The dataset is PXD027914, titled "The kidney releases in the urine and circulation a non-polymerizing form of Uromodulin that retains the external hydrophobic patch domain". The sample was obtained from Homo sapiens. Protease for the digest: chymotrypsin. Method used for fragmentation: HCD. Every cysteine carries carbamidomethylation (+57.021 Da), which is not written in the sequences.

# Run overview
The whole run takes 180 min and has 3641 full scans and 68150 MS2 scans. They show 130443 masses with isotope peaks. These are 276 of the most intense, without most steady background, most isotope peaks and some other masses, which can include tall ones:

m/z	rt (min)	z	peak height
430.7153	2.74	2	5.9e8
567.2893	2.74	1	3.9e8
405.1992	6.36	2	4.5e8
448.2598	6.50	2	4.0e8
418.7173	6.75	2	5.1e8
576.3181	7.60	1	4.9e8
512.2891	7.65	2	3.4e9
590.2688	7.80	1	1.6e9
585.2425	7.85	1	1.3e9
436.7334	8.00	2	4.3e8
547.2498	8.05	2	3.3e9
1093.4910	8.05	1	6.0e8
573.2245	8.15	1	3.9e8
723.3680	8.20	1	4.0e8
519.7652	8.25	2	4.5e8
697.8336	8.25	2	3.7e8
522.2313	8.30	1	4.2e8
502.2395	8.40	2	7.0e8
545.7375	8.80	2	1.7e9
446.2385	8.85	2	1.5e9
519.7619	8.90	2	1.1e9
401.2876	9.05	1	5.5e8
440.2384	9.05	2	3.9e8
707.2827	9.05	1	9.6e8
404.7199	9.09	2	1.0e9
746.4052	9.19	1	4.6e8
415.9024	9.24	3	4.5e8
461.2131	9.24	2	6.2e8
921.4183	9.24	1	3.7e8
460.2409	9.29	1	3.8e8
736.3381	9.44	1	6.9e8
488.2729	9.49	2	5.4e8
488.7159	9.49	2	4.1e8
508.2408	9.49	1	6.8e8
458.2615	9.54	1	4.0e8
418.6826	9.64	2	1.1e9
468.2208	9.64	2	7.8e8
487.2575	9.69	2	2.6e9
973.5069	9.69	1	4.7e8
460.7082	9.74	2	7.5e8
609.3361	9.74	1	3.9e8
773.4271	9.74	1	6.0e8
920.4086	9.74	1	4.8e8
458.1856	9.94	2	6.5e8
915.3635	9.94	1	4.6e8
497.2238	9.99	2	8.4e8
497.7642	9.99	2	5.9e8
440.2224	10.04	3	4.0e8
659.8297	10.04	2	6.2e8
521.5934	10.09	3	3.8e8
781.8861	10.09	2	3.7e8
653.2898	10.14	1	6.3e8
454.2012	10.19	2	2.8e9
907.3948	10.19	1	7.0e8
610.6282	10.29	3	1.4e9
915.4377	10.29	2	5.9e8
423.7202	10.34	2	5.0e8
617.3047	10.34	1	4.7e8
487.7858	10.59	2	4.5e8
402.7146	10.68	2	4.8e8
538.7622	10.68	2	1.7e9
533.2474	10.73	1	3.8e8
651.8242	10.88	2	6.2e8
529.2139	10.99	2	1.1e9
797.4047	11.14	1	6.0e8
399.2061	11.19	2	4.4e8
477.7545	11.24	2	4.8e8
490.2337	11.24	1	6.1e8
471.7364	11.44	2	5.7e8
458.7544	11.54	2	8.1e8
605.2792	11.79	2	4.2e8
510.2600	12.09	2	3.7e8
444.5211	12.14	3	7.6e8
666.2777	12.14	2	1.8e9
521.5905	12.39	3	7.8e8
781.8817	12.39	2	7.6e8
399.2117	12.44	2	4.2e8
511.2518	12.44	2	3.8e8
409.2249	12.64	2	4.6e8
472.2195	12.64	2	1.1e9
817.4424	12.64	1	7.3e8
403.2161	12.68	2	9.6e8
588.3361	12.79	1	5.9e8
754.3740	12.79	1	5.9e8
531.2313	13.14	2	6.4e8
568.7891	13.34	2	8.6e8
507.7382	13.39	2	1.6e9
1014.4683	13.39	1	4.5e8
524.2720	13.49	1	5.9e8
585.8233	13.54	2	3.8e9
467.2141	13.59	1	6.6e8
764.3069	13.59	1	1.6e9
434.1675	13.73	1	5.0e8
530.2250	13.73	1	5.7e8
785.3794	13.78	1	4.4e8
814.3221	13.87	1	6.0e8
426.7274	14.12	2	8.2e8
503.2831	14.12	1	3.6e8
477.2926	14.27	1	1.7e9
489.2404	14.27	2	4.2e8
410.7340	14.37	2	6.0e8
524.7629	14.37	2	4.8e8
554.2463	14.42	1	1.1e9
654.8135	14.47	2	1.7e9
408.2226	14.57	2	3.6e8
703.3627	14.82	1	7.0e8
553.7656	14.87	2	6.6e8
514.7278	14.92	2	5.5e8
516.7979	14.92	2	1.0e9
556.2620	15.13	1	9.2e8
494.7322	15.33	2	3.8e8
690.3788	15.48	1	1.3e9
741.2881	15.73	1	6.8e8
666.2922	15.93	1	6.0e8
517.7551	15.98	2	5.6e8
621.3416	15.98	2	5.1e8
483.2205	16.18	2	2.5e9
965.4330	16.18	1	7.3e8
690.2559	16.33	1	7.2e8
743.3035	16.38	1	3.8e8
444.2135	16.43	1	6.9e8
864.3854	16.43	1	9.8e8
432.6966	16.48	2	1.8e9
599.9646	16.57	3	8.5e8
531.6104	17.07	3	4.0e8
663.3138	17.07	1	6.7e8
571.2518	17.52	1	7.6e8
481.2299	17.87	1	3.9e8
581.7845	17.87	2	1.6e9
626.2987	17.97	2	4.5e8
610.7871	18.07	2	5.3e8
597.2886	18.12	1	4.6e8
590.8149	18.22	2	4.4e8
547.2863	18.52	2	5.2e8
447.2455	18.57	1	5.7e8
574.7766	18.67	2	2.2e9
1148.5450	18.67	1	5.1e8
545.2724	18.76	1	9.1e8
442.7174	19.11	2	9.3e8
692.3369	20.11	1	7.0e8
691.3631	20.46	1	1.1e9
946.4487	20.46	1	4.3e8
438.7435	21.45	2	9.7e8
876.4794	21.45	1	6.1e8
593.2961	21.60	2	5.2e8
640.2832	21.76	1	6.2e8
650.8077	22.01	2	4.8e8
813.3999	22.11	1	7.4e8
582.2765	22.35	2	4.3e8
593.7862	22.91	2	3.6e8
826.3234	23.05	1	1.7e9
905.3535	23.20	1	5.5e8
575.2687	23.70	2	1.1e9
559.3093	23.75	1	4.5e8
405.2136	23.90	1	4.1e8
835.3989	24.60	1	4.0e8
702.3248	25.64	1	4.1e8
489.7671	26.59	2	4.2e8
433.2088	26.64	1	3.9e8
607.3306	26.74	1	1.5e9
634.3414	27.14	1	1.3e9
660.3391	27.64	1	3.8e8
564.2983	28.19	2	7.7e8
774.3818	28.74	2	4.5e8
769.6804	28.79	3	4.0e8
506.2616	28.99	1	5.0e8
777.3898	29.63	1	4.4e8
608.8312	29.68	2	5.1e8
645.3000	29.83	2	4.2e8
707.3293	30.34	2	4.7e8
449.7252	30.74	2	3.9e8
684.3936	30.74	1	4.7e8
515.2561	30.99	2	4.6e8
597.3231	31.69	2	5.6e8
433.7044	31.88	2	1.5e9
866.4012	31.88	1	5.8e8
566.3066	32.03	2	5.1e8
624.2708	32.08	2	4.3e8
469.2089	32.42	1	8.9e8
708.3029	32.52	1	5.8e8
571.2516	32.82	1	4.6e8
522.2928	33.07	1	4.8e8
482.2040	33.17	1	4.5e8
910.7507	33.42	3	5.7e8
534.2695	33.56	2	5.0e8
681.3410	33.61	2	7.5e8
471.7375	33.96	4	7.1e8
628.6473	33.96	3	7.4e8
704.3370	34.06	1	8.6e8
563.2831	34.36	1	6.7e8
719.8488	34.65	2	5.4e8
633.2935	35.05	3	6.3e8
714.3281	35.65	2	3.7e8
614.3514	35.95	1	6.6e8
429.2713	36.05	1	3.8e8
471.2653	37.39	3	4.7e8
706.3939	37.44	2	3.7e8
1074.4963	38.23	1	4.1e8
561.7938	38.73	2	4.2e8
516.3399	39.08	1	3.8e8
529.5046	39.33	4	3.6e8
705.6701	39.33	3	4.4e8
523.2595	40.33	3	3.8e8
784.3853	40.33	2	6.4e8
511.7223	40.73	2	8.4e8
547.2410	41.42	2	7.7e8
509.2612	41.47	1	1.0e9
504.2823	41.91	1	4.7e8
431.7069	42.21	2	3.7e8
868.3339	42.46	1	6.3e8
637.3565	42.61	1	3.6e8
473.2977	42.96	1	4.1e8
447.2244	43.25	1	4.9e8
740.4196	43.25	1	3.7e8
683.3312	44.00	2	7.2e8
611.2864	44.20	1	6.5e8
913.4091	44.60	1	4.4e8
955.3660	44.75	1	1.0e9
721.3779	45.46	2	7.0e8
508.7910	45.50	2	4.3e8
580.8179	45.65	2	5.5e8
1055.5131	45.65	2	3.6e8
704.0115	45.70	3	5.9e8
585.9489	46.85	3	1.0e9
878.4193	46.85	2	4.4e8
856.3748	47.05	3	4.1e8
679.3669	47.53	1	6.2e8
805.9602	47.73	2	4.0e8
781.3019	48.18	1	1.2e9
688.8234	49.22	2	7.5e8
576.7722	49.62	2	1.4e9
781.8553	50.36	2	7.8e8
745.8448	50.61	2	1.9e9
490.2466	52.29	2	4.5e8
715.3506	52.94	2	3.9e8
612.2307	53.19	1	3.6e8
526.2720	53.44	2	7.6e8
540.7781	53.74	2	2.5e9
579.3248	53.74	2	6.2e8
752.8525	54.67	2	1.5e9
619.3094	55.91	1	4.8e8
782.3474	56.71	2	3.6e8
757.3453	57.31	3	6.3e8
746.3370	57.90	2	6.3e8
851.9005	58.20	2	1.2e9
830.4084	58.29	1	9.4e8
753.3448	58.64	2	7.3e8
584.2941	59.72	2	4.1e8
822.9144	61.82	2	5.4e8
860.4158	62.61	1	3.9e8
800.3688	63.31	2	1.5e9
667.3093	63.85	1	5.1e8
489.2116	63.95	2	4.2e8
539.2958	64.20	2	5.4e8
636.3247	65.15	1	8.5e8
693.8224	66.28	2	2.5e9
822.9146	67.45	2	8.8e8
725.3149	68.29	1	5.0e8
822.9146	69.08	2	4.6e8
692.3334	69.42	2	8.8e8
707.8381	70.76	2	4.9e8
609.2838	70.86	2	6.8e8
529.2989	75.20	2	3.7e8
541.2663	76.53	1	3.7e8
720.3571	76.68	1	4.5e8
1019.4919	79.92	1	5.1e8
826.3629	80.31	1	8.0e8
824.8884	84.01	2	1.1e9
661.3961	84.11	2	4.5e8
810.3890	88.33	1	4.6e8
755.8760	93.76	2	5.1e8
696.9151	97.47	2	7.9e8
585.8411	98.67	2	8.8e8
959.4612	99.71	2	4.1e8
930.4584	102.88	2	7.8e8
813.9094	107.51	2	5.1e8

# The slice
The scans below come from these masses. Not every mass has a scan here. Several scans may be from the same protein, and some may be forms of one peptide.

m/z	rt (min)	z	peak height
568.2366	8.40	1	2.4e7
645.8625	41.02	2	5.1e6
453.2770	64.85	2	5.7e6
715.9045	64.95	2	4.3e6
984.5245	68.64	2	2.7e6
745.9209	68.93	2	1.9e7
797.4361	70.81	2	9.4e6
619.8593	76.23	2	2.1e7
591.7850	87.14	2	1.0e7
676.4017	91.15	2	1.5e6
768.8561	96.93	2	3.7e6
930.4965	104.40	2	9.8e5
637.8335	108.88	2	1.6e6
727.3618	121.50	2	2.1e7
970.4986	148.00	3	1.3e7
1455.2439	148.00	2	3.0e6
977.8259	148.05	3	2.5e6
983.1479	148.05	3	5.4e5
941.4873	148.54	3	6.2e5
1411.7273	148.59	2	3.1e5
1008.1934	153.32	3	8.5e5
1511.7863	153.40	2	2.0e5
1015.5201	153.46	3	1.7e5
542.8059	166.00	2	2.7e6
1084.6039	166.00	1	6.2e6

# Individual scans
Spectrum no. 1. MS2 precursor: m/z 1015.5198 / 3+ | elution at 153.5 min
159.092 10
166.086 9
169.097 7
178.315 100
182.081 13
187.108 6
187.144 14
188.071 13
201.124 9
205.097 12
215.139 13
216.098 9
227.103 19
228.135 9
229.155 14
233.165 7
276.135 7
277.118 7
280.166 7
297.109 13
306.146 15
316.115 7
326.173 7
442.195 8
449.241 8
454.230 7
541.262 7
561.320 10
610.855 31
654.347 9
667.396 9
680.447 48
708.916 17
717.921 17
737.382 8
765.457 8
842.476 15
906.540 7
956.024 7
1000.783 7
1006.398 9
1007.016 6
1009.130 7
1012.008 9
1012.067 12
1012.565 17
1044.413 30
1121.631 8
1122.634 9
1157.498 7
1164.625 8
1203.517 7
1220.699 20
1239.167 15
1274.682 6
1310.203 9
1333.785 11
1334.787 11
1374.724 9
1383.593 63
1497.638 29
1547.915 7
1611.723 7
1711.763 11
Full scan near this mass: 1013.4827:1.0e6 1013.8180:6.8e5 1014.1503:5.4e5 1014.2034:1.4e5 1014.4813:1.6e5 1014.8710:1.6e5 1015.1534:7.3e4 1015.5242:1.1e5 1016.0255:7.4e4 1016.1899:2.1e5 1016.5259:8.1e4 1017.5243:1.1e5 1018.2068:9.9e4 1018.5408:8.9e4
Proposed peptides:
- LSRLPIPESQVITINPELPVEEAAEDY plus a sodium ion in place of a proton (+21.982 Da), site not determined - 0.90
Protein: 6-phosphogluconolactonase (PGLS, O95336)
Ion assignments: 1383.593 y(12), 680.447 b(6), 610.855 b(11)++, 1497.638 y(13), 1220.699 b(11), 227.103 int. PE, 1012.565 b(18)++ isotope, 708.916 b(13)-H2O++, 717.921 b(13)++, 1239.167 b(22)++, 187.144 int. IT-CO, 297.109 y(2), 182.081 y(1), 215.139 int. IT, 1012.067 b(18)++, 1711.763 y(15), 1334.787 b(12) isotope, 1333.785 b(12), 561.320 b(10)++, 201.124 b(2), 667.396 b(12)++, 1310.203 b(24)++, 216.098 int. SQ, 1374.724 b(25)++, 1122.634 b(10) isotope, 228.135 int. QV, 654.347 int. PESQVI, 765.457 b(14)-H2O++, 1121.631 b(10), 442.195 int. PESQ, 316.115 int. AED, 541.262 int. PESQV, 906.540 b(8), 326.173 int. PVE, 1547.915 b(14), 1274.682 b(23)++

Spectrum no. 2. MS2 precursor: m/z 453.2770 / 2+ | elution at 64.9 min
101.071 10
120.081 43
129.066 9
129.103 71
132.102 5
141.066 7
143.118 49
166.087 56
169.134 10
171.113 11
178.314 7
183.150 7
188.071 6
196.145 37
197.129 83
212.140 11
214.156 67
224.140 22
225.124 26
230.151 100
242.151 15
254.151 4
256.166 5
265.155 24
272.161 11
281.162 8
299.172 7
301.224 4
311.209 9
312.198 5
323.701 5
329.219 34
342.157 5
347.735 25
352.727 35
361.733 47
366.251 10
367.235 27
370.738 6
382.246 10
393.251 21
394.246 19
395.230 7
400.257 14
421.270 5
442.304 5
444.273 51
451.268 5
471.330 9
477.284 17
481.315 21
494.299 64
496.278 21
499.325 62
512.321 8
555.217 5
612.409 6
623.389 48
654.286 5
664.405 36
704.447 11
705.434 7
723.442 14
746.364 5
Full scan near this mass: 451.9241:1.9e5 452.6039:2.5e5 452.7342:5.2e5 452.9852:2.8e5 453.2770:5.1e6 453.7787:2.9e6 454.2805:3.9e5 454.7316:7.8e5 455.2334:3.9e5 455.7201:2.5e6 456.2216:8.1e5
Proposed peptides:
- QLGITKVF - 0.90
Ion assignments: 230.151 int. TK, 214.156 a(2), 494.299 y(4), 166.087 y(1), 444.273 prec-H2O++, 143.118 int. LG-CO, 623.389 b(6)-H2O, 361.733 b(7)-H2O++, 120.081 immonium F, 664.405 y(6), 329.219 int. TKV, 225.124 b(2)-NH3, 265.155 y(2), 224.140 b(2)-H2O, 496.278 b(5)-NH3, 393.251 y(3), 394.246 b(4)-H2O, 242.151 b(2), 400.257 int. GITK, 723.442 b(7)-NH3, 212.140 int. TK-H2O, 272.161 int. GIT, 171.113 int. LG, 101.071 a(1), 311.209 int. TKV-H2O, 281.162 b(3)-H2O, 299.172 b(3), 395.230 b(4)-NH3, 370.738 b(7)++, 442.304 int. ITKV, 323.701 y(6)-H2O++, 312.198 b(6)-H2O++, 254.151 int. GIT-H2O

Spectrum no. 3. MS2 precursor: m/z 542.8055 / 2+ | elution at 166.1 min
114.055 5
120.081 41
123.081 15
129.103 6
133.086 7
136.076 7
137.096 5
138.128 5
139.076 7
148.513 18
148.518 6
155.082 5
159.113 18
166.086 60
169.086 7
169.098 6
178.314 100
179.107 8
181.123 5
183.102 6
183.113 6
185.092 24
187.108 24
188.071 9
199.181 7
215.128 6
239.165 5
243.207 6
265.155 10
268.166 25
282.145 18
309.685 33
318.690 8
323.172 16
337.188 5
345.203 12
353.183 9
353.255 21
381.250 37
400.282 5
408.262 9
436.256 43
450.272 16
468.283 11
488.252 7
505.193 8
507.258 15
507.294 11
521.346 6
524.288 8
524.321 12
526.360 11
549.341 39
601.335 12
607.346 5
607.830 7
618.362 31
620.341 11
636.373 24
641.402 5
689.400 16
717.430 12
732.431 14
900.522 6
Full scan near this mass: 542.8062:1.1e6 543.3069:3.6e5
Proposed peptides:
- [+42.0106]-AAPAPGLISVF - 0.99
Protein: 6-phosphogluconolactonase (PGLS, O95336)
Ion assignments: 166.086 y(1), 436.256 int. PAPGL, 120.081 immonium F, 549.341 int. PAPGLI, 381.250 int. PGLI, 268.166 int. PGL, 185.092 b(2), 282.145 b(3), 323.172 int. PAPG, 507.258 b(6), 732.431 y(7), 468.283 int. PGLIS, 620.341 b(7), 265.155 y(2), 353.183 b(4), 900.522 y(9), 114.055 b(1), 337.188 int. APAP

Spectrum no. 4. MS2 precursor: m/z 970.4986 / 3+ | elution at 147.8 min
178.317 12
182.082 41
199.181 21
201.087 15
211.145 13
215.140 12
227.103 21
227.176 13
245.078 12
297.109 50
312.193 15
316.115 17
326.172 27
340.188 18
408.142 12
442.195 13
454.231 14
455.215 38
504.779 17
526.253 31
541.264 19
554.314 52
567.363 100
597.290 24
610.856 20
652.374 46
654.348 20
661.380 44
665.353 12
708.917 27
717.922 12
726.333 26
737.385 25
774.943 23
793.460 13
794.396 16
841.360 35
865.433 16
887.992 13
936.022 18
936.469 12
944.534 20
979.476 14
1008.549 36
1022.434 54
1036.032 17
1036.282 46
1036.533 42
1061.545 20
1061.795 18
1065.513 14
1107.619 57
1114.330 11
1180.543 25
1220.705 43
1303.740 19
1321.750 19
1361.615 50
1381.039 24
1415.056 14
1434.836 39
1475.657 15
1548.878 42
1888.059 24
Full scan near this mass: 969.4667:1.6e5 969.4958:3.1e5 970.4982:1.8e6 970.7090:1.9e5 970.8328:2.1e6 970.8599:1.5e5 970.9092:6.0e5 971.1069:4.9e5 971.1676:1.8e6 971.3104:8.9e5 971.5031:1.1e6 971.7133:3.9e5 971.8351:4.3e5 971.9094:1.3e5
Against scan 1, this peptide measures about 135.06 Da lighter. The peaks in common include that scan's y(1) and y(2). Moved by the same mass, divided by the ion's charge: that scan's b(18)++ to 944.534 (b(17)++ here).
Proposed peptides:
- SRLPIPESQVITINPELPVEEAAEDY - 0.90
Protein: 6-phosphogluconolactonase (PGLS, O95336)
Ion assignments: 567.363 b(5), 1107.619 b(10), 1022.434 y(9), 554.314 b(10)++, 1361.615 y(12), 297.109 y(2), 652.374 b(12)-H2O++, 661.380 b(12)++, 1220.705 b(11), 1548.878 b(14), 182.082 y(1), 1434.836 b(13), 455.215 int. PVEE, 1008.549 b(9), 526.253 int. PVEEA, 326.172 int. PVE, 708.917 b(13)-H2O++, 597.290 int. PVEEAA, 1888.059 b(17), 774.943 b(14)++, 227.103 int. PE, 610.856 b(11)++, 944.534 b(17)++, 654.348 int. PESQVI, 1303.740 b(12)-H2O, 541.264 int. PESQV, 1321.750 b(12), 936.022 b(17)-NH3++, 340.188 int. IPE, 504.779 b(9)++, 316.115 int. AED, 201.087 int. EA, 1475.657 y(13), 454.231 int. INPE, 887.992 b(16)++, 442.195 int. PESQ, 793.460 b(7), 211.145 int. LP, 717.922 b(13)++, 245.078 int. ED, 215.140 int. IT, 408.142 y(3)-H2O, 665.353 int. PELPVE

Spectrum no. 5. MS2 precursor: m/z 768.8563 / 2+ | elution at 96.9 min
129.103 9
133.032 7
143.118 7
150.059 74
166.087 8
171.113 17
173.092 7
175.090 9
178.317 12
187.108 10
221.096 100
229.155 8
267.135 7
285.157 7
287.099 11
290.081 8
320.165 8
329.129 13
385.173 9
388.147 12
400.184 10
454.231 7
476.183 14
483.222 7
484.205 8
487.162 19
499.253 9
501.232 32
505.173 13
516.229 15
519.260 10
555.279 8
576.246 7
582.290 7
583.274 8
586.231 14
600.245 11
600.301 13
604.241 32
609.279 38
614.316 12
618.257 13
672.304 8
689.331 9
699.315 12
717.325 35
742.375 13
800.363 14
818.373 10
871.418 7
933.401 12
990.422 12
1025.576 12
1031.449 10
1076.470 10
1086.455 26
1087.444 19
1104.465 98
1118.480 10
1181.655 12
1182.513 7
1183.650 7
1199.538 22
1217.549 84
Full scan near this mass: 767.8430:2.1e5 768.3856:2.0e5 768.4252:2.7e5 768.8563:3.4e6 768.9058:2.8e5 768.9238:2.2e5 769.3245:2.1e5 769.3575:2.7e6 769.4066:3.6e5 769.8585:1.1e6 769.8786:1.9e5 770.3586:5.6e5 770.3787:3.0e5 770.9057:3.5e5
Proposed peptides:
- VSCEGALTDGNLVAM - 0.99
Ion assignments: 221.096 y(2), 1104.465 b(11), 1217.549 b(12), 150.059 y(1), 717.325 b(7), 604.241 b(6), 1086.455 b(11)-H2O, 1199.538 b(12)-H2O, 1087.444 b(11)-NH3, 171.113 int. VA, 800.363 b(8)-H2O, 586.231 b(6)-H2O, 476.183 b(4), 329.129 b(3)-H2O, 388.147 int. TDGN, 933.401 b(9), 990.422 b(10), 699.315 b(7)-H2O, 287.099 int. DGN, 818.373 b(8), 1076.470 a(11), 400.184 int. DGNL, 187.108 b(2), 689.331 a(7), 320.165 y(3), 290.081 int. CE, 576.246 a(6), 285.157 int. GNL, 143.118 int. VA-CO

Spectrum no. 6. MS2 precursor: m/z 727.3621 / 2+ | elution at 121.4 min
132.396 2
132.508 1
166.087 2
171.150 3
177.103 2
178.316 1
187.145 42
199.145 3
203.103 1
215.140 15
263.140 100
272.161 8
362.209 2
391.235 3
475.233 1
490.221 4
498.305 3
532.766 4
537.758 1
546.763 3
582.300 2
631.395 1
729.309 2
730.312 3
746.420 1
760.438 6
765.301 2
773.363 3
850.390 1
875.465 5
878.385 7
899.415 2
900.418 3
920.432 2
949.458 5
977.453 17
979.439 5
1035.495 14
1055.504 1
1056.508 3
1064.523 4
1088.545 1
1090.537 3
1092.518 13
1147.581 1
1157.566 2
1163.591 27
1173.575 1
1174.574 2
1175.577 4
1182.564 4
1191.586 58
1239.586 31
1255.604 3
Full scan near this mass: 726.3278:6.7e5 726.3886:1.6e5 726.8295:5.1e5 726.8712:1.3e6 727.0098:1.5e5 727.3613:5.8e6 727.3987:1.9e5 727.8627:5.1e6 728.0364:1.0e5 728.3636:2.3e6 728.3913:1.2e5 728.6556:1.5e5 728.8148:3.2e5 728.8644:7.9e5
Proposed peptides:
- TLGFCDERLVPF - 0.99
Protein: 6-phosphogluconolactonase (PGLS, O95336)
Ion assignments: 263.140 y(2), 1191.586 b(10), 187.145 a(2), 1239.586 y(10), 1163.591 a(10), 215.140 b(2), 1035.495 y(8), 1092.518 b(9), 272.161 b(3), 760.438 y(6), 979.439 b(8), 875.465 y(7), 490.221 b(8)++, 1182.564 y(9), 1064.523 a(9), 546.763 b(9)++, 498.305 int. ERLV, 166.087 y(1), 362.209 y(3), 631.395 y(5), 537.758 b(9)-H2O++, 1173.575 b(10)-H2O

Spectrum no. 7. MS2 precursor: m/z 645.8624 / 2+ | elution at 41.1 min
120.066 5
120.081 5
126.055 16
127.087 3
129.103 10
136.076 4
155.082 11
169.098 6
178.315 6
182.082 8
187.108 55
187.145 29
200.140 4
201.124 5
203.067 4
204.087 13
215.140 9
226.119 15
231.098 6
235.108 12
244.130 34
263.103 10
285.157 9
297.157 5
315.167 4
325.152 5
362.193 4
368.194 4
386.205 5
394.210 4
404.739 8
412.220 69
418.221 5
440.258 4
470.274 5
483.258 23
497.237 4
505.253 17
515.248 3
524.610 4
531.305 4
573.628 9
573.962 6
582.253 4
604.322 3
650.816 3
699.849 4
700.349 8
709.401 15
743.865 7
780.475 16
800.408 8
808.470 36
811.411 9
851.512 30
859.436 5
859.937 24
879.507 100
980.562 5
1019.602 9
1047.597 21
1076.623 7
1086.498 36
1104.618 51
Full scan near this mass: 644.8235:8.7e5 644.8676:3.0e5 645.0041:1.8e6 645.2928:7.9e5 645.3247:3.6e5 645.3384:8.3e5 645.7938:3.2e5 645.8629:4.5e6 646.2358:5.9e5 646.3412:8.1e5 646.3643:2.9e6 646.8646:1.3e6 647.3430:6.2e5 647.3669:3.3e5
Proposed peptides:
- ARELPAAVAPAGPA - 0.99
Protein: 6-phosphogluconolactonase (PGLS, O95336)
Ion assignments: 879.507 b(9), 412.220 y(5), 187.108 y(2), 1104.618 b(12), 808.470 b(8), 244.130 y(3), 851.512 a(9), 483.258 y(6), 1047.597 b(11), 780.475 a(8), 226.119 y(3)-H2O, 709.401 b(7), 155.082 int. GP, 1019.602 a(11), 404.739 b(8)++, 1076.623 a(12), 169.098 y(2)-H2O, 470.274 b(4), 297.157 y(4)-H2O, 440.258 b(9)++, 315.167 y(4), 127.087 int. GP-CO

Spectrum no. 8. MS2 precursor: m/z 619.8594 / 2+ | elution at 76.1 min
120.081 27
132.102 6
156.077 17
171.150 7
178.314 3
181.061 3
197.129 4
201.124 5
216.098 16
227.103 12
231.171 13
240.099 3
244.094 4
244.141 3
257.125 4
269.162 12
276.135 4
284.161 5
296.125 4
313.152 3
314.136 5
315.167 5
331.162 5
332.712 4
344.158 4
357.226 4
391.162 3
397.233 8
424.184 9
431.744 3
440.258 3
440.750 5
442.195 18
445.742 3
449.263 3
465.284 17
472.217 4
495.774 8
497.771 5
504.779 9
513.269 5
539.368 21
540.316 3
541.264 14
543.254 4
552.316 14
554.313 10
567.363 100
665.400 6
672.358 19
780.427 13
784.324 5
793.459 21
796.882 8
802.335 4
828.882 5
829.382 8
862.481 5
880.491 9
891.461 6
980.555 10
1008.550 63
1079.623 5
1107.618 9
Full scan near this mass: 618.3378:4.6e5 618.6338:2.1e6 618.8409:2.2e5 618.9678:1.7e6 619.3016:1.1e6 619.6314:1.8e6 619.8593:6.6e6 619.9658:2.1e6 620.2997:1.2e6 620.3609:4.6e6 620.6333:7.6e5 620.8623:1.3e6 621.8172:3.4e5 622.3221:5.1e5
Relative to scan 4, this peptide measures about 1670.77 Da lighter. The peaks in common include scan 4's b(5), b(7), b(9), b(9)++, b(10) and b(10)++.
Proposed peptides:
- SRLPIPESQVI - 0.99
Protein: 6-phosphogluconolactonase (PGLS, O95336)
Ion assignments: 567.363 b(5), 1008.550 b(9), 539.368 a(5), 793.459 b(7), 672.358 y(6), 442.195 int. PESQ, 216.098 int. SQ, 541.264 int. PESQV, 231.171 y(2), 227.103 int. PE, 554.313 b(10)++, 980.555 a(9), 880.491 b(8), 1107.618 b(10), 504.779 b(9)++, 495.774 b(9)-H2O++, 397.233 b(7)++, 132.102 y(1), 440.750 b(8)++, 862.481 b(8)-H2O, 315.167 int. SQV, 314.136 int. PES, 1079.623 a(10), 357.226 b(3), 332.712 b(6)++, 296.125 int. PES-H2O, 431.744 b(8)-H2O++, 244.141 b(2)

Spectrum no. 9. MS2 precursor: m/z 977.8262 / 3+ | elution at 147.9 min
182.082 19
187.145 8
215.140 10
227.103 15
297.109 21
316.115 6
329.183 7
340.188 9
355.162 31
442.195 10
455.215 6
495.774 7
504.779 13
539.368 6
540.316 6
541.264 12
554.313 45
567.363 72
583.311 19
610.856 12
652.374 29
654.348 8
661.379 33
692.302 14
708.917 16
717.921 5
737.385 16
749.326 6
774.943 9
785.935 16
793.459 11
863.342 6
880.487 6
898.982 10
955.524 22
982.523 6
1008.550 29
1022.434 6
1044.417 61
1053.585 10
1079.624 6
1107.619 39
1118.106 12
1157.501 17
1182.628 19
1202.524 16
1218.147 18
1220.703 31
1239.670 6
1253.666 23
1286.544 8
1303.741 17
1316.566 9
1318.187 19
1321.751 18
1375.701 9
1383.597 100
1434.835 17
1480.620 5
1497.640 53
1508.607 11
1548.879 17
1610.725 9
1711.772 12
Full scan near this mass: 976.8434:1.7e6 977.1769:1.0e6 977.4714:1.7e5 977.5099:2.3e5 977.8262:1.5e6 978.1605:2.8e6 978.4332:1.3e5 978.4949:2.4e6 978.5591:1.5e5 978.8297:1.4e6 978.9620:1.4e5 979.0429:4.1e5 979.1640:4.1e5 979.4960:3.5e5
Proposed peptides: unidentified

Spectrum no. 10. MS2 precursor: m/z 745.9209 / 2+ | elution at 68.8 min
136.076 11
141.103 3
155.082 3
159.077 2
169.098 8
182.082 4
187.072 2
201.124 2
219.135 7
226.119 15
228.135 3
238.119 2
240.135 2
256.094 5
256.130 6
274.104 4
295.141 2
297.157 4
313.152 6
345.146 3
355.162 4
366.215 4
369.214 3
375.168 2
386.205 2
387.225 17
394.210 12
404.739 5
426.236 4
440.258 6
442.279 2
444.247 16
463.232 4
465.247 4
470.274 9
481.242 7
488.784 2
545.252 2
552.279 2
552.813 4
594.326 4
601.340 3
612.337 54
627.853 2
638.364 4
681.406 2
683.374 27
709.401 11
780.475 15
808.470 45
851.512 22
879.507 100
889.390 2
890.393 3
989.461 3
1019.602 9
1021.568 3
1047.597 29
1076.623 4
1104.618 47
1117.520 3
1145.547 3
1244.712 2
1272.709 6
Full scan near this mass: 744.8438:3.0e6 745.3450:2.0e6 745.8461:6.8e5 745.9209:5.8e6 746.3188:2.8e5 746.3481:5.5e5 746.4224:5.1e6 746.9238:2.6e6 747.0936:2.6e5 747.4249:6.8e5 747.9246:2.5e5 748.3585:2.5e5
Compared with scan 7, this peptide measures about 200.12 Da heavier. Recurring here: that scan's b(4), b(7), b(8), b(8)++, b(9), b(9)++, b(11) and b(12). Shifted by that mass: scan 7's y(2) to 387.225 (y(4) here), y(3) to 444.247 (y(5) here), y(5) to 612.337 (y(7) here), y(6) to 683.374 (y(8) here).
Proposed peptides:
- ARELPAAVAPAGPASL - 0.99
Protein: 6-phosphogluconolactonase (PGLS, O95336)
Ion assignments: 879.507 b(9), 612.337 y(7), 1104.618 b(12), 808.470 b(8), 1047.597 b(11), 683.374 y(8), 851.512 a(9), 387.225 y(4), 444.247 y(5), 780.475 a(8), 226.119 int. PAG, 394.210 int. PAGPA, 709.401 b(7), 470.274 b(4), 1019.602 a(11), 169.098 int. PA, 219.135 y(2), 481.242 int. PAGPAS, 313.152 int. GPAS, 440.258 b(9)++, 256.130 int. PAS, 1272.709 b(14), 404.739 b(8)++, 426.236 y(5)-H2O, 297.157 int. APAG, 638.364 b(6), 1076.623 a(12), 552.813 b(12)++, 594.326 y(7)-H2O, 369.214 y(4)-H2O, 141.103 int. PA-CO, 155.082 int. GP, 1021.568 y(12), 601.340 b(13)++, 1244.712 a(14), 627.853 b(14)-H2O++, 681.406 a(7), 238.119 int. PAS-H2O, 201.124 y(2)-H2O, 240.135 int. PAA, 442.279 a(4), 159.077 int. AS, 488.784 b(10)++

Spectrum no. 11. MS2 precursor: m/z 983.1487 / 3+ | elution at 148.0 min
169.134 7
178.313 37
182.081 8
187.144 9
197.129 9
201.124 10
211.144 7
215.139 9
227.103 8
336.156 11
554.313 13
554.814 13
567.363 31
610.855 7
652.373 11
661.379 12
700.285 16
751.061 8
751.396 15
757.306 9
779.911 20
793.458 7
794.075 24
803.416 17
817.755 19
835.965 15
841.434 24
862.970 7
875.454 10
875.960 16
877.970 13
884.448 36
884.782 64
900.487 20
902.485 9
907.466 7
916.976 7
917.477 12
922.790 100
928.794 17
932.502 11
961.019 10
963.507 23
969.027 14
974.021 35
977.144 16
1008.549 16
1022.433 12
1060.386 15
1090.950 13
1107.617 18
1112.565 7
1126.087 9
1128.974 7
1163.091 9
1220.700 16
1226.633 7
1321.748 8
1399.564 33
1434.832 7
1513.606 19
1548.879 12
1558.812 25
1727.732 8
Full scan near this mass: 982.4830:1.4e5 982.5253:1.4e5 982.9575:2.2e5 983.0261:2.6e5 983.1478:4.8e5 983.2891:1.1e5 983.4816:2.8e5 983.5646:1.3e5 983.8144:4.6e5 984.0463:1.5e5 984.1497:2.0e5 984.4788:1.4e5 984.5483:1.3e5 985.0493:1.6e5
Proposed peptides:
- SRLPIPESQVITINPELPVEEAAEDY, carrying a calcium ion in place of two protons (+37.947 Da) at an undetermined site - 0.40
- something else - 0.60
Protein: 6-phosphogluconolactonase (PGLS, O95336), if the peptide is right
Ion assignments: 1399.564 y(12), 567.363 b(5), 963.507 b(17)++, 1513.606 y(13), 1107.617 b(10), 1008.549 b(9), 977.144 prec-H2O+++, 1220.700 b(11), 554.814 b(10)++ isotope, 554.313 b(10)++, 661.379 b(12)++, 1548.879 b(14), 1022.433 y(9), 652.373 b(12)-H2O++, 1126.087 b(20)++, 1727.732 y(15), 182.081 y(1), 1321.748 b(12), 610.855 b(11)++, 1434.832 b(13), 793.458 b(7)

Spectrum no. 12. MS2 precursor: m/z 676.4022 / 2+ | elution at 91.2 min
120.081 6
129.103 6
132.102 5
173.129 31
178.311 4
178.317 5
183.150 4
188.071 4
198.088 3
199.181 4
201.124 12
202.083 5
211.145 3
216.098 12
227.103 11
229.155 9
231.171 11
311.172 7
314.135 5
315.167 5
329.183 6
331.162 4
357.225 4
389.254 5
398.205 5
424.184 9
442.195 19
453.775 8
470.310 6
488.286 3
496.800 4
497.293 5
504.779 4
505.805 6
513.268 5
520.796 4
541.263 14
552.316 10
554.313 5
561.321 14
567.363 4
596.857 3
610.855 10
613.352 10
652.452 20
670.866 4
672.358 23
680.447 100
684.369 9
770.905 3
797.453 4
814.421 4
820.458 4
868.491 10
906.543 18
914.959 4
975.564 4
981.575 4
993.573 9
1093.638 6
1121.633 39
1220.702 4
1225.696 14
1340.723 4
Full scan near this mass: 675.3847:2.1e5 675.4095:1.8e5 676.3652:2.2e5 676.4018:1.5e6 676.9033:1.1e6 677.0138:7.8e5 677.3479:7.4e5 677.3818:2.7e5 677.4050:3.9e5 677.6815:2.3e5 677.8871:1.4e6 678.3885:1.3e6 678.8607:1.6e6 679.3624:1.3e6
Relative to scan 8, the neutral mass is about 113.09 Da heavier. Shared peaks include scan 8's y(1), y(2) and y(6). Shifted by that mass, divided by the ion's charge: scan 8's b(2) to 357.225 (b(3) here), b(3) to 470.310 (b(4) here), b(5) to 680.447 (b(6) here), b(6)++ to 389.254 (b(7)++ here), b(7) to 906.543 (b(8) here).
Proposed peptides:
- LSRLPIPESQVI - 0.99
Protein: 6-phosphogluconolactonase (PGLS, O95336)
Ion assignments: 680.447 b(6), 1121.633 b(10), 173.129 a(2), 672.358 y(6), 652.452 a(6), 442.195 int. PESQ, 906.543 b(8), 541.263 int. PESQV, 561.321 b(10)++, 216.098 int. SQ, 201.124 b(2), 227.103 int. PE, 231.171 y(2), 552.316 b(10)-H2O++, 610.855 b(11)++, 993.573 b(9), 453.775 b(8)++, 1093.638 a(10), 470.310 b(4), 132.102 y(1), 315.167 int. SQV, 314.135 int. PES, 389.254 b(7)++, 497.293 b(9)++, 975.564 b(9)-H2O, 357.225 b(3), 1220.702 b(11), 183.150 int. LP-CO, 567.363 b(5), 198.088 int. SQ-H2O, 211.145 int. LP, 488.286 b(9)-H2O++

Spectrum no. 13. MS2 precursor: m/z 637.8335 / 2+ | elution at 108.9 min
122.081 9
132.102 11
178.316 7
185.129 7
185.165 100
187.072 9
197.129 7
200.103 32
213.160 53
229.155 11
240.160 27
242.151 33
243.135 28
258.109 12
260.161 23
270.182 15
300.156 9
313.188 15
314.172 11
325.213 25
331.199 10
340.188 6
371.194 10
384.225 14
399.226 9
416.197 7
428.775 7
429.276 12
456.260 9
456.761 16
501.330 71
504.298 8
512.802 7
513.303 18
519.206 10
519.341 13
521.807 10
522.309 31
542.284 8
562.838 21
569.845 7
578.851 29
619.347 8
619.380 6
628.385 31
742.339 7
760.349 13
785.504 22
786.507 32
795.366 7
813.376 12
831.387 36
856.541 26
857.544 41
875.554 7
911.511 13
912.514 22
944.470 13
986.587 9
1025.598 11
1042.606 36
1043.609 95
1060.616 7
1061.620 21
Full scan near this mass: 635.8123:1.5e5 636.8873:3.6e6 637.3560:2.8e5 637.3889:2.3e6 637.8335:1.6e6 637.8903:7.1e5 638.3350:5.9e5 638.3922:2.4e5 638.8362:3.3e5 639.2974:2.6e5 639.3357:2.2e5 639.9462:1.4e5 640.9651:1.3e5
Proposed peptides:
- SSSQELGAALAQL - 0.90
Protein: 6-phosphogluconolactonase (PGLS, O95336)
Ion assignments: 831.387 b(9), 242.151 y(2)-H2O, 243.135 y(2)-NH3, 260.161 y(2), 313.188 y(3)-H2O, 760.349 b(8), 944.470 b(10), 813.376 b(9)-H2O, 314.172 y(3)-NH3, 132.102 y(1), 331.199 y(3), 519.206 b(5), 742.339 b(8)-H2O

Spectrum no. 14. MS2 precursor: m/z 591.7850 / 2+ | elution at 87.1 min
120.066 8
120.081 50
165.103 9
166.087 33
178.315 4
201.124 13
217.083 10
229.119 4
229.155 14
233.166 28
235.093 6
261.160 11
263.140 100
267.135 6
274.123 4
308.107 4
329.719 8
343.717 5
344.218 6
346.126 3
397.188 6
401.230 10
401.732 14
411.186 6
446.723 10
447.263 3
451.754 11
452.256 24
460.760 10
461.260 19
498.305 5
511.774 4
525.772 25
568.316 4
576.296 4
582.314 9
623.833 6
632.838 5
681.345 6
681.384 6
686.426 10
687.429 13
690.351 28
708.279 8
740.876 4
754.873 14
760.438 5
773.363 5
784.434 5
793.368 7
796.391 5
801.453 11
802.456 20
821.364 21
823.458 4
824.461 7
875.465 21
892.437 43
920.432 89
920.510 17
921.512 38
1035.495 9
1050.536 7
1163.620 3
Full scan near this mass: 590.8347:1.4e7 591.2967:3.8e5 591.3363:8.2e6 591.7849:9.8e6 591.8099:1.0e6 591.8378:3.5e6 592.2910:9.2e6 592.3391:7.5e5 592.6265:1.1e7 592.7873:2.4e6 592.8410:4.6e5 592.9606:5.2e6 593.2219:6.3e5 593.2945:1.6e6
Against scan 6, this peptide measures about 271.15 Da lighter. Shared peaks include that scan's y(1), y(2), y(6), y(7) and y(8). Shifted by that mass, divided by the ion's charge: scan 6's b(8) to 708.279 (b(5) here), b(9) to 821.364 (b(6) here), b(9)++ to 411.186 (b(6)++ here), b(10) to 920.432 (b(7) here).
Proposed peptides:
- FCDERLVPF - 0.99
Protein: 6-phosphogluconolactonase (PGLS, O95336)
Ion assignments: 263.140 y(2), 920.432 b(7), 120.081 immonium F, 892.437 a(7), 166.087 y(1), 821.364 b(6), 875.465 y(7), 1035.495 y(8), 708.279 b(5), 793.368 a(6), 411.186 b(6)++, 498.305 int. ERLV, 760.438 y(6), 308.107 b(2), 346.126 b(5)-NH3++

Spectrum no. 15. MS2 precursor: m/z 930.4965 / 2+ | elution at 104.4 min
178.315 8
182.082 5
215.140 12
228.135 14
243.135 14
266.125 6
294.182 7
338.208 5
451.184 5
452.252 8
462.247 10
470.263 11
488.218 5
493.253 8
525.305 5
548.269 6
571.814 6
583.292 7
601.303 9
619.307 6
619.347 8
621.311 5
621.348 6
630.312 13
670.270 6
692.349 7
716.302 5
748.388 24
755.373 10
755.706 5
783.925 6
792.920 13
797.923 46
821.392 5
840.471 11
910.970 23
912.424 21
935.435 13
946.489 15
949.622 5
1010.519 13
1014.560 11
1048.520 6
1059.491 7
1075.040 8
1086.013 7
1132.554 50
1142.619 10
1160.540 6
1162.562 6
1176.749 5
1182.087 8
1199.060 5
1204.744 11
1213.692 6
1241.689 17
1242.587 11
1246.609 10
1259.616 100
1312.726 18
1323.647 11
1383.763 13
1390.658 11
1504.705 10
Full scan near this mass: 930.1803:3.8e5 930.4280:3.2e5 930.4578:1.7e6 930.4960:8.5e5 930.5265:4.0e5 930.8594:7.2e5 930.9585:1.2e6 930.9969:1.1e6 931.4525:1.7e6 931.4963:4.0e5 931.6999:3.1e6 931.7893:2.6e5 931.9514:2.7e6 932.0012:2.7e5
Proposed peptides:
- TGSTEIGRVIQVAAGSSNL - 0.90
Protein: Aldehyde dehydrogenase, mitochondrial (ALDH2, P05091)
Ion assignments: 1312.726 b(13), 1241.689 b(12), 228.135 y(2)-H2O, 1383.763 b(14), 1014.560 b(10), 1142.619 b(11), 548.269 y(6), 621.348 b(12)++, 571.814 b(11)++, 1213.692 a(12), 619.307 y(7)

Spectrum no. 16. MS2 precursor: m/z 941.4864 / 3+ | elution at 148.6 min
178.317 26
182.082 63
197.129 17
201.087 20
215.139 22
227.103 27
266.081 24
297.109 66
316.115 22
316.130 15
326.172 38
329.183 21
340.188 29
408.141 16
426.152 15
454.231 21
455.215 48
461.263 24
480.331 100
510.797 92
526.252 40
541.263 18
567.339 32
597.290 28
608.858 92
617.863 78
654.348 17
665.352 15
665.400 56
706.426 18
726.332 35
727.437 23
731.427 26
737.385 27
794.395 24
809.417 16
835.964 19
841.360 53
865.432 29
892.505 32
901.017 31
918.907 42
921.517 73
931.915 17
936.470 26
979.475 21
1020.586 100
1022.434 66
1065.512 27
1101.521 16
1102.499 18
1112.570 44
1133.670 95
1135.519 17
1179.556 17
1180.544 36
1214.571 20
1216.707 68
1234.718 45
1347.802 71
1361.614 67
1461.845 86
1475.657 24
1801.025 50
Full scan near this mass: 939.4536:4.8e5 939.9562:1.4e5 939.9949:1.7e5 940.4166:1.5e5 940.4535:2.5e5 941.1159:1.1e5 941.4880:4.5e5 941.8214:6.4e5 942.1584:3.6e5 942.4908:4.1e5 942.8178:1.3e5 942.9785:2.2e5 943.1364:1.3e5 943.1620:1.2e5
Compared with scan 4, this peptide measures about 87.04 Da lighter. Shared peaks include scan 4's y(1), y(2), y(9), y(12) and y(13). Moved by the same mass, divided by the ion's charge: scan 4's b(5) to 480.331 (b(4) here), b(7) to 706.426 (b(6) here), b(9) to 921.517 (b(8) here), b(9)++ to 461.263 (b(8)++ here), b(10) to 1020.586 (b(9) here).
Proposed peptides:
- RLPIPESQVITINPELPVEEAAEDY - 0.99
Protein: 6-phosphogluconolactonase (PGLS, O95336)
Ion assignments: 1020.586 b(9), 480.331 b(4), 1133.670 b(10), 510.797 b(9)++, 608.858 b(11)-H2O++, 1461.845 b(13), 617.863 b(11)++, 921.517 b(8), 1347.802 b(12), 1216.707 b(11)-H2O, 1361.614 y(12), 297.109 y(2), 1022.434 y(9), 182.082 y(1), 665.400 b(12)-H2O++, 1801.025 b(16), 455.215 int. PVEE, 1234.718 b(11), 526.252 int. PVEEA, 326.172 int. PVE, 567.339 b(10)++, 892.505 b(16)-NH3++, 901.017 b(16)++, 340.188 int. IPE, 597.290 int. PVEEAA, 227.103 int. PE, 731.427 b(13)++, 461.263 b(8)++, 1475.657 y(13), 316.115 int. AED, 215.139 int. IT, 454.231 int. INPE, 329.183 int. TIN, 201.087 int. EA, 835.964 b(15)-NH3++, 541.263 int. PESQV, 706.426 b(6), 197.129 int. PV, 1135.519 y(10), 654.348 int. PESQVI, 408.141 y(3)-H2O, 426.152 y(3), 665.352 int. PELPVE

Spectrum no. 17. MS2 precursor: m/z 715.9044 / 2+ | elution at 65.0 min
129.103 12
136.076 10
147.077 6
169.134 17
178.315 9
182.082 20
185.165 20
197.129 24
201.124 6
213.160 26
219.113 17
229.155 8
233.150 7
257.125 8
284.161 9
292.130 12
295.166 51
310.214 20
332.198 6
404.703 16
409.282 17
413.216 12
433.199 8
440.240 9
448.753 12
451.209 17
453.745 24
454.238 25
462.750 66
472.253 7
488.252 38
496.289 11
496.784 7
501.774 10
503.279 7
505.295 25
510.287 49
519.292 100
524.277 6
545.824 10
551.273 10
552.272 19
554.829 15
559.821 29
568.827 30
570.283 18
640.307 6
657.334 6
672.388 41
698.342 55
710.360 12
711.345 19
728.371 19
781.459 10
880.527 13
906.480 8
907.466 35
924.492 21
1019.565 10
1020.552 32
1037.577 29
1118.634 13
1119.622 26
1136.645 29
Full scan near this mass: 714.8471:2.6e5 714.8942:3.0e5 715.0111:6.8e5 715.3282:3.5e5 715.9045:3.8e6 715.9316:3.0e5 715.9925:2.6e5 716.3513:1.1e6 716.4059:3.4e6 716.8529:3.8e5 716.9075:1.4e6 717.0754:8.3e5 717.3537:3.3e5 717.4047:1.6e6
Proposed peptides:
- QQKSGQAPVLVIY - 0.99
Protein: Immunoglobulin lambda variable 3-10 (IGLV3-10, A0A075B6K4)
Ion assignments: 519.292 b(10)++, 462.750 b(9)++, 295.166 y(2), 510.287 b(10)-H2O++, 907.466 b(9)-NH3, 1020.552 b(10)-NH3, 568.827 b(11)++, 1136.645 b(11), 1037.577 b(10), 559.821 b(11)-H2O++, 213.160 int. VL, 1119.622 b(11)-NH3, 454.238 b(4)-H2O, 453.745 b(9)-H2O++, 197.129 int. PV, 924.492 b(9), 310.214 int. PVL, 182.082 y(1), 185.165 int. VL-CO, 728.371 b(7), 711.345 b(7)-NH3, 169.134 int. PV-CO, 409.282 int. PVLV, 404.703 b(8)-NH3++, 1118.634 b(11)-H2O, 710.360 b(7)-H2O, 413.216 b(8)++, 1019.565 b(10)-H2O, 136.076 immonium Y, 257.125 b(2), 906.480 b(9)-H2O, 472.253 b(4), 657.334 b(6), 640.307 b(6)-NH3

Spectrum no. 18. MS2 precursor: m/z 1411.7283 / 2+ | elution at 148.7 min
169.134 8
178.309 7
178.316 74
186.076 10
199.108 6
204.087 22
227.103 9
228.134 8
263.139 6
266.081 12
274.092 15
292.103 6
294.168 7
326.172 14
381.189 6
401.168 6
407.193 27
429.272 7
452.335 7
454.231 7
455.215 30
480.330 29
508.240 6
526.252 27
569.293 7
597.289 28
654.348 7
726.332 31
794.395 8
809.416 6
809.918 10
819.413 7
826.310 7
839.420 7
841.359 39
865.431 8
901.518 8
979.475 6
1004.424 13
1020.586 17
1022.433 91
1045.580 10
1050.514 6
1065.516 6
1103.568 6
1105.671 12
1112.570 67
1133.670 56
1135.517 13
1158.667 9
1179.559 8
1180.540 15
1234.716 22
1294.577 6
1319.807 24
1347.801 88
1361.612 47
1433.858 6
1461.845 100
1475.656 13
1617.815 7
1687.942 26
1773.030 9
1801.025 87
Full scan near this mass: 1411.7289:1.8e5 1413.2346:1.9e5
The same neutral mass as scan 16, in a different charge state and at about the same time. The peaks in common include scan 16's b(11), b(12), b(13), b(16), y(9), y(10), y(12) and y(13).
Proposed peptides:
- RLPIPESQVITINPELPVEEAAEDY - 0.90
Protein: 6-phosphogluconolactonase (PGLS, O95336)
Ion assignments: 1461.845 b(13), 1022.433 y(9), 1347.801 b(12), 1801.025 b(16), 1133.670 b(10), 1361.612 y(12), 455.215 int. PVEE, 480.330 b(4), 597.289 int. PVEEAA, 526.252 int. PVEEA, 1687.942 b(15), 1319.807 a(12), 1234.716 b(11), 1020.586 b(9), 326.172 int. PVE, 1004.424 y(9)-H2O, 1475.656 y(13), 1135.517 y(10), 1105.671 a(10), 227.103 int. PE, 1773.030 a(16), 228.134 int. QV, 452.335 a(4), 454.231 int. INPE, 826.310 y(7), 654.348 int. PESQVI, 1433.858 a(13), 199.108 int. PE-CO, 401.168 int. EEAA

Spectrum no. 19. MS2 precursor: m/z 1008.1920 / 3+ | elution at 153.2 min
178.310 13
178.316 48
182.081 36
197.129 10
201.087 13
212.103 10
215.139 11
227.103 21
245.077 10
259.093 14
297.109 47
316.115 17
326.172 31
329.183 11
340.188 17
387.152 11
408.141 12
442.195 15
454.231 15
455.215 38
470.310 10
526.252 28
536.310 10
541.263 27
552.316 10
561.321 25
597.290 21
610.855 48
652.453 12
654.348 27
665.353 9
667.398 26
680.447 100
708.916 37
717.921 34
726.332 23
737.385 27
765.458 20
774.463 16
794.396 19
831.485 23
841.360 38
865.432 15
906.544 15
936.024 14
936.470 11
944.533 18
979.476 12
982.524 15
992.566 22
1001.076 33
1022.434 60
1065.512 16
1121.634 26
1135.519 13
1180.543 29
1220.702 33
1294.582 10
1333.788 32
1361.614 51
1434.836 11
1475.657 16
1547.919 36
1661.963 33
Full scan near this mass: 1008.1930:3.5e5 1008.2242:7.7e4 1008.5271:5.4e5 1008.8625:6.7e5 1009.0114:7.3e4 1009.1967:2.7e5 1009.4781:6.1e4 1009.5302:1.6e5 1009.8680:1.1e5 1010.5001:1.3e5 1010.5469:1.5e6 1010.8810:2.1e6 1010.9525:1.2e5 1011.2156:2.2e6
Compared with scan 1, this peptide measures about 21.98 Da lighter. Recurring here: scan 1's b(11), b(11)++, b(12), b(12)++, b(13)++, b(14), y(1) and y(2). Moved by the same mass, divided by the ion's charge: that scan's b(18)++ to 1001.076, y(12) to 1361.614, y(13) to 1475.657.
Proposed peptides:
- LSRLPIPESQVITINPELPVEEAAEDY - 0.99
Protein: 6-phosphogluconolactonase (PGLS, O95336)
Ion assignments: 680.447 b(6), 1022.434 y(9), 1361.614 y(12), 610.855 b(11)++, 297.109 y(2), 455.215 int. PVEE, 708.916 b(13)-H2O++, 182.081 y(1), 1547.919 b(14), 717.921 b(13)++, 1220.702 b(11), 1001.076 b(18)++, 1661.963 b(15), 1333.788 b(12), 326.172 int. PVE, 526.252 int. PVEEA, 654.348 int. PESQVI, 541.263 int. PESQV, 667.398 b(12)++, 1121.634 b(10), 561.321 b(10)++, 831.485 b(15)++, 992.566 b(18)-NH3++, 227.103 int. PE, 597.290 int. PVEEAA, 765.458 b(14)-H2O++, 944.533 b(17)++, 316.115 int. AED, 340.188 int. IPE, 1475.657 y(13), 774.463 b(14)++, 454.231 int. INPE, 442.195 int. PESQ, 906.544 b(8), 259.093 int. EE, 936.024 b(17)-NH3++, 201.087 int. EA, 1135.519 y(10), 652.453 a(6), 408.141 y(3)-H2O, 1434.836 b(13), 329.183 int. TIN, 387.152 int. AAED, 215.139 int. IT, 245.077 int. ED, 470.310 b(4), 197.129 int. PV, 552.316 b(10)-H2O++, 536.310 int. PELPV, 212.103 int. NP, 665.353 int. PELPVE

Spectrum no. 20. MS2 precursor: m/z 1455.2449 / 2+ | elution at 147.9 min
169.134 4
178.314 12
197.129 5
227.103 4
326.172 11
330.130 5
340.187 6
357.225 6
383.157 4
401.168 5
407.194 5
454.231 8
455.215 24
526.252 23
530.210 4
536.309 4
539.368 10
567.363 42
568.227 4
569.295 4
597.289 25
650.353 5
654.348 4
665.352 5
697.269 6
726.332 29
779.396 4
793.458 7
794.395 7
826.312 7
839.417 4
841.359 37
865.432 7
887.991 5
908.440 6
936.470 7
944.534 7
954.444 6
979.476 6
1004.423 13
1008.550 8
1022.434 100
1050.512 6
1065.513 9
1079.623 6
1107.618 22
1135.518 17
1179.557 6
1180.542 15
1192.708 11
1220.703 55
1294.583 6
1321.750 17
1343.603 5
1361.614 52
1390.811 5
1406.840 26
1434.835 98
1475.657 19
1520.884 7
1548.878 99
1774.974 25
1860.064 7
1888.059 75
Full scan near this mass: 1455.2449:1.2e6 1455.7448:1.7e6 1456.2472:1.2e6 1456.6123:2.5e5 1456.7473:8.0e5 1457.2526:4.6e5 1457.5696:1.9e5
The same neutral mass as scan 4, in a different charge state and at about the same time. Shared peaks include scan 4's b(13), b(14), b(16)++, b(17), b(17)++, y(9), y(12) and y(13).
Proposed peptides:
- SRLPIPESQVITINPELPVEEAAEDY - 0.99
Protein: 6-phosphogluconolactonase (PGLS, O95336)
Ion assignments: 1022.434 y(9), 1548.878 b(14), 1434.835 b(13), 1888.059 b(17), 1220.703 b(11), 1361.614 y(12), 567.363 b(5), 1406.840 a(13), 1774.974 b(16), 597.289 int. PVEEAA, 455.215 int. PVEE, 526.252 int. PVEEA, 1107.618 b(10), 1475.657 y(13), 1135.518 y(10), 1321.750 b(12), 1004.423 y(9)-H2O, 326.172 int. PVE, 1192.708 a(11), 539.368 a(5), 1008.550 b(9), 454.231 int. INPE, 826.312 y(7), 793.458 b(7), 944.534 b(17)++, 1860.064 a(17), 1520.884 a(14), 1079.623 a(10), 697.269 y(6), 357.225 b(3), 340.187 int. IPE, 330.130 int. EEA, 1343.603 y(12)-H2O, 665.352 int. PELPVE, 887.991 b(16)++, 401.168 int. EEAA, 197.129 int. PV, 169.134 int. PV-CO, 227.103 int. PE, 536.309 int. PELPV, 654.348 int. PESQVI, 568.227 y(5)

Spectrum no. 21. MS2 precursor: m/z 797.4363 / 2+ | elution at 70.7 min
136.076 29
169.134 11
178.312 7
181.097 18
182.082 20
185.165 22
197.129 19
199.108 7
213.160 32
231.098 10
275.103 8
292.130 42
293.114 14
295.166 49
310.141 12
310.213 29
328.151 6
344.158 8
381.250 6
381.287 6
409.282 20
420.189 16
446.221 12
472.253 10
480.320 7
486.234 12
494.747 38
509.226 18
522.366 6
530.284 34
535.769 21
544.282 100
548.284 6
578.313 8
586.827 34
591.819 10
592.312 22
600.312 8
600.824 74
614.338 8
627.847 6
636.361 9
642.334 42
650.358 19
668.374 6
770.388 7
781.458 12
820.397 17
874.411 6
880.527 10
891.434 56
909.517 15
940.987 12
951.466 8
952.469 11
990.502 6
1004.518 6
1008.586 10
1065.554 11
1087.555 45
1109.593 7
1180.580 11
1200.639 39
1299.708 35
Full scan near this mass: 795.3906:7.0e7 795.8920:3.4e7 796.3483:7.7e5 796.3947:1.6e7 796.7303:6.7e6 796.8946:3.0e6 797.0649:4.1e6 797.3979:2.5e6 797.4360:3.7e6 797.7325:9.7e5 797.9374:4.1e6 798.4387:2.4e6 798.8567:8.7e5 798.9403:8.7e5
Against scan 17, this peptide measures about 163.06 Da heavier. Recurring here: that scan's y(1) and y(2). Shifted by that mass, divided by the ion's charge: scan 17's b(2) to 420.189 (b(3) here), b(6) to 820.397 (b(7) here), b(7) to 891.434 (b(8) here), b(8)++ to 494.747 (b(9)++ here), b(9) to 1087.555 (b(10) here).
Proposed peptides:
- YQQKSGQAPVLVIY - 0.99
Protein: Immunoglobulin lambda variable 3-10 (IGLV3-10, A0A075B6K4)
Ion assignments: 544.282 b(10)++, 600.824 b(11)++, 891.434 b(8), 295.166 y(2), 1087.555 b(10), 292.130 b(2), 1200.639 b(11), 494.747 b(9)++, 1299.708 b(12), 213.160 int. VL, 136.076 immonium Y, 310.213 int. PVL, 185.165 int. VL-CO, 592.312 b(11)-NH3++, 535.769 b(10)-NH3++, 409.282 int. PVLV, 182.082 y(1), 650.358 b(12)++, 197.129 int. PV, 820.397 b(7), 420.189 b(3), 486.234 b(9)-NH3++, 446.221 b(8)++, 169.134 int. PV-CO, 591.819 b(11)-H2O++, 472.253 int. QQKS, 344.158 int. SGQA, 275.103 b(2)-NH3, 548.284 b(4), 381.250 int. APVL, 874.411 b(8)-NH3, 522.366 int. PVLVI

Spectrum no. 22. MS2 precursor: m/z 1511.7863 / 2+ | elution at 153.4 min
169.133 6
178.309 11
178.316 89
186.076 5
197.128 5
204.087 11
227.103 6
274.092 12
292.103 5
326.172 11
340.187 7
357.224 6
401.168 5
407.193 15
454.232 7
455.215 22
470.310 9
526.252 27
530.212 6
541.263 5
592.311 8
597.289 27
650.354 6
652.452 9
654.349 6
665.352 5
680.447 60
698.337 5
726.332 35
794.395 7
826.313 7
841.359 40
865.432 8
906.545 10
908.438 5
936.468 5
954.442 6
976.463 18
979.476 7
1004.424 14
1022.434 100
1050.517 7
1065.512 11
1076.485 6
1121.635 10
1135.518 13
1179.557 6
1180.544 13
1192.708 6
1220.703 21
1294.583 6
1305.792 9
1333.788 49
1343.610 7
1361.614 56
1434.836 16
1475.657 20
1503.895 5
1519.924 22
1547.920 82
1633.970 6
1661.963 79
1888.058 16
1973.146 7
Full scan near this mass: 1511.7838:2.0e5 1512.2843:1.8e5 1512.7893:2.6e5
The same neutral mass as scan 19, at another charge and at about the same time. Recurring here: that scan's b(12), b(13), b(14), b(15), y(9), y(10), y(12) and y(13).
Proposed peptides:
- LSRLPIPESQVITINPELPVEEAAEDY - 0.99
Protein: 6-phosphogluconolactonase (PGLS, O95336)
Ion assignments: 1022.434 y(9), 1547.920 b(14), 1661.963 b(15), 680.447 b(6), 1361.614 y(12), 1333.788 b(12), 597.289 int. PVEEAA, 526.252 int. PVEEA, 1519.924 a(14), 455.215 int. PVEE, 1220.703 b(11), 1475.657 y(13), 1434.836 b(13), 1888.058 b(17), 1004.424 y(9)-H2O, 1135.518 y(10), 326.172 int. PVE, 906.545 b(8), 1121.635 b(10), 1305.792 a(12), 470.310 b(4), 652.452 a(6), 1343.610 y(12)-H2O, 454.232 int. INPE, 340.187 int. IPE, 826.313 y(7), 1192.708 a(11), 227.103 int. PE, 654.349 int. PESQVI, 169.133 int. PV-CO, 357.224 b(3), 1633.970 a(15), 541.263 int. PESQV, 401.168 int. EEAA, 665.352 int. PELPVE, 197.128 int. PV

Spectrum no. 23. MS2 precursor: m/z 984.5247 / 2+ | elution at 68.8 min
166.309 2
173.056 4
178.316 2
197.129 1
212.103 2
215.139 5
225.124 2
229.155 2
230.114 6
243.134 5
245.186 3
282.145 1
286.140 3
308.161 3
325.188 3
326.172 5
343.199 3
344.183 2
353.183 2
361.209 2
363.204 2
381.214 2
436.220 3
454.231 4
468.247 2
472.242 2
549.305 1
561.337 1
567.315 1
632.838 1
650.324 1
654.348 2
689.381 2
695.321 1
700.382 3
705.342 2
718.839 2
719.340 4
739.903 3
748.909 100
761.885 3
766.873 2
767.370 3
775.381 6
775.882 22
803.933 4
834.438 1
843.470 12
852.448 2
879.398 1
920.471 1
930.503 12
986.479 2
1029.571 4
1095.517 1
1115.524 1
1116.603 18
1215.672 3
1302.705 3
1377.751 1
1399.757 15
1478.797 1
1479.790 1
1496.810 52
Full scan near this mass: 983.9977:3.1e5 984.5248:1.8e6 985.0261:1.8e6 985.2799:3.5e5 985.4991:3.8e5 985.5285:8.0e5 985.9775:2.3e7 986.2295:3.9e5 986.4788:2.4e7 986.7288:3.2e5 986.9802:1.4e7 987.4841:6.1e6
Proposed peptides:
- ELTQPPSVSVSPGQTARIT - 0.99
Protein: Immunoglobulin lambda variable 3-10 (IGLV3-10, A0A075B6K4) (or a close relative)
Ion assignments: 748.909 y(15)++, 1496.810 y(15), 1116.603 y(11), 1399.757 y(14), 843.470 y(8), 930.503 y(9), 230.114 int. TQ, 243.134 b(2), 215.139 a(2), 326.172 b(3)-H2O, 803.933 y(16)-H2O++, 1029.571 y(10), 454.231 b(4)-H2O, 1215.672 y(12), 739.903 y(15)-H2O++, 1302.705 y(13), 325.188 int. LTQ-H2O, 700.382 y(14)++, 343.199 int. LTQ, 212.103 int. TQ-H2O, 472.242 b(4), 852.448 b(8), 344.183 b(3), 381.214 int. PPSV, 468.247 int. PPSVS, 225.124 b(2)-H2O, 567.315 int. PPSVSV, 282.145 int. PPS, 561.337 y(5), 834.438 b(8)-H2O, 1479.790 y(15)-NH3, 1478.797 y(15)-H2O

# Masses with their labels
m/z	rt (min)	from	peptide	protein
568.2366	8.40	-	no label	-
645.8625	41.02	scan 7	ARELPAAVAPAGPA	PGLS
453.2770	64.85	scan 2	QLGITKVF	-
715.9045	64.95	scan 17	QQKSGQAPVLVIY	IGLV3-10
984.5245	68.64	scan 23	ELTQPPSVSVSPGQTARIT	IGLV3-10 (or a close relative)
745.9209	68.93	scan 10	ARELPAAVAPAGPASL	PGLS
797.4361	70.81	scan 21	YQQKSGQAPVLVIY	IGLV3-10
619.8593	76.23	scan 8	SRLPIPESQVI	PGLS
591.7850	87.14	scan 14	FCDERLVPF	PGLS
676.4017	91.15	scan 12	LSRLPIPESQVI	PGLS
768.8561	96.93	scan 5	VSCEGALTDGNLVAM	-
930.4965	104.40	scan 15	TGSTEIGRVIQVAAGSSNL	ALDH2
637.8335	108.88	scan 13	SSSQELGAALAQL	PGLS
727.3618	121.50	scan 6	TLGFCDERLVPF	PGLS
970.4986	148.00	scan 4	SRLPIPESQVITINPELPVEEAAEDY	PGLS
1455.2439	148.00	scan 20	SRLPIPESQVITINPELPVEEAAEDY	PGLS
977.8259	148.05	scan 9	no label	-
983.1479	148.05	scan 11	SRLPIPESQVITINPELPVEEAAEDY + a calcium ion in place of two protons (+37.947 Da) (site open) (only a guess)	PGLS, if the peptide is right
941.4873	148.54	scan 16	RLPIPESQVITINPELPVEEAAEDY	PGLS
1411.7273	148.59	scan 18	RLPIPESQVITINPELPVEEAAEDY	PGLS
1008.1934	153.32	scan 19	LSRLPIPESQVITINPELPVEEAAEDY	PGLS
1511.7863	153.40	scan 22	LSRLPIPESQVITINPELPVEEAAEDY	PGLS
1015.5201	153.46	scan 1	LSRLPIPESQVITINPELPVEEAAEDY with a sodium ion in place of a proton (+21.982 Da) (unlocalised)	PGLS
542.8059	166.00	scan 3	[+42.0106]-AAPAPGLISVF	PGLS
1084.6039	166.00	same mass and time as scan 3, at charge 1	[+42.0106]-AAPAPGLISVF	PGLS

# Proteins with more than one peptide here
- Scans 1, 3, 4, 6, 7, 8, 10, 12, 13, 14, 16, 18, 19, 20 and 22: 11 peptides of 6-phosphogluconolactonase (PGLS, O95336). These scans cover residues 2-25, 55-70, 74-85 and 100-126 of its 258 residues. Scan 11 may belong here too.
- Scans 17, 21 and 23: 3 peptides of Immunoglobulin lambda variable 3-10 (IGLV3-10, A0A075B6K4). These scans cover residues 22-40 and 54-67 of its 115 residues. 1 of the peptides could also come from a close relative.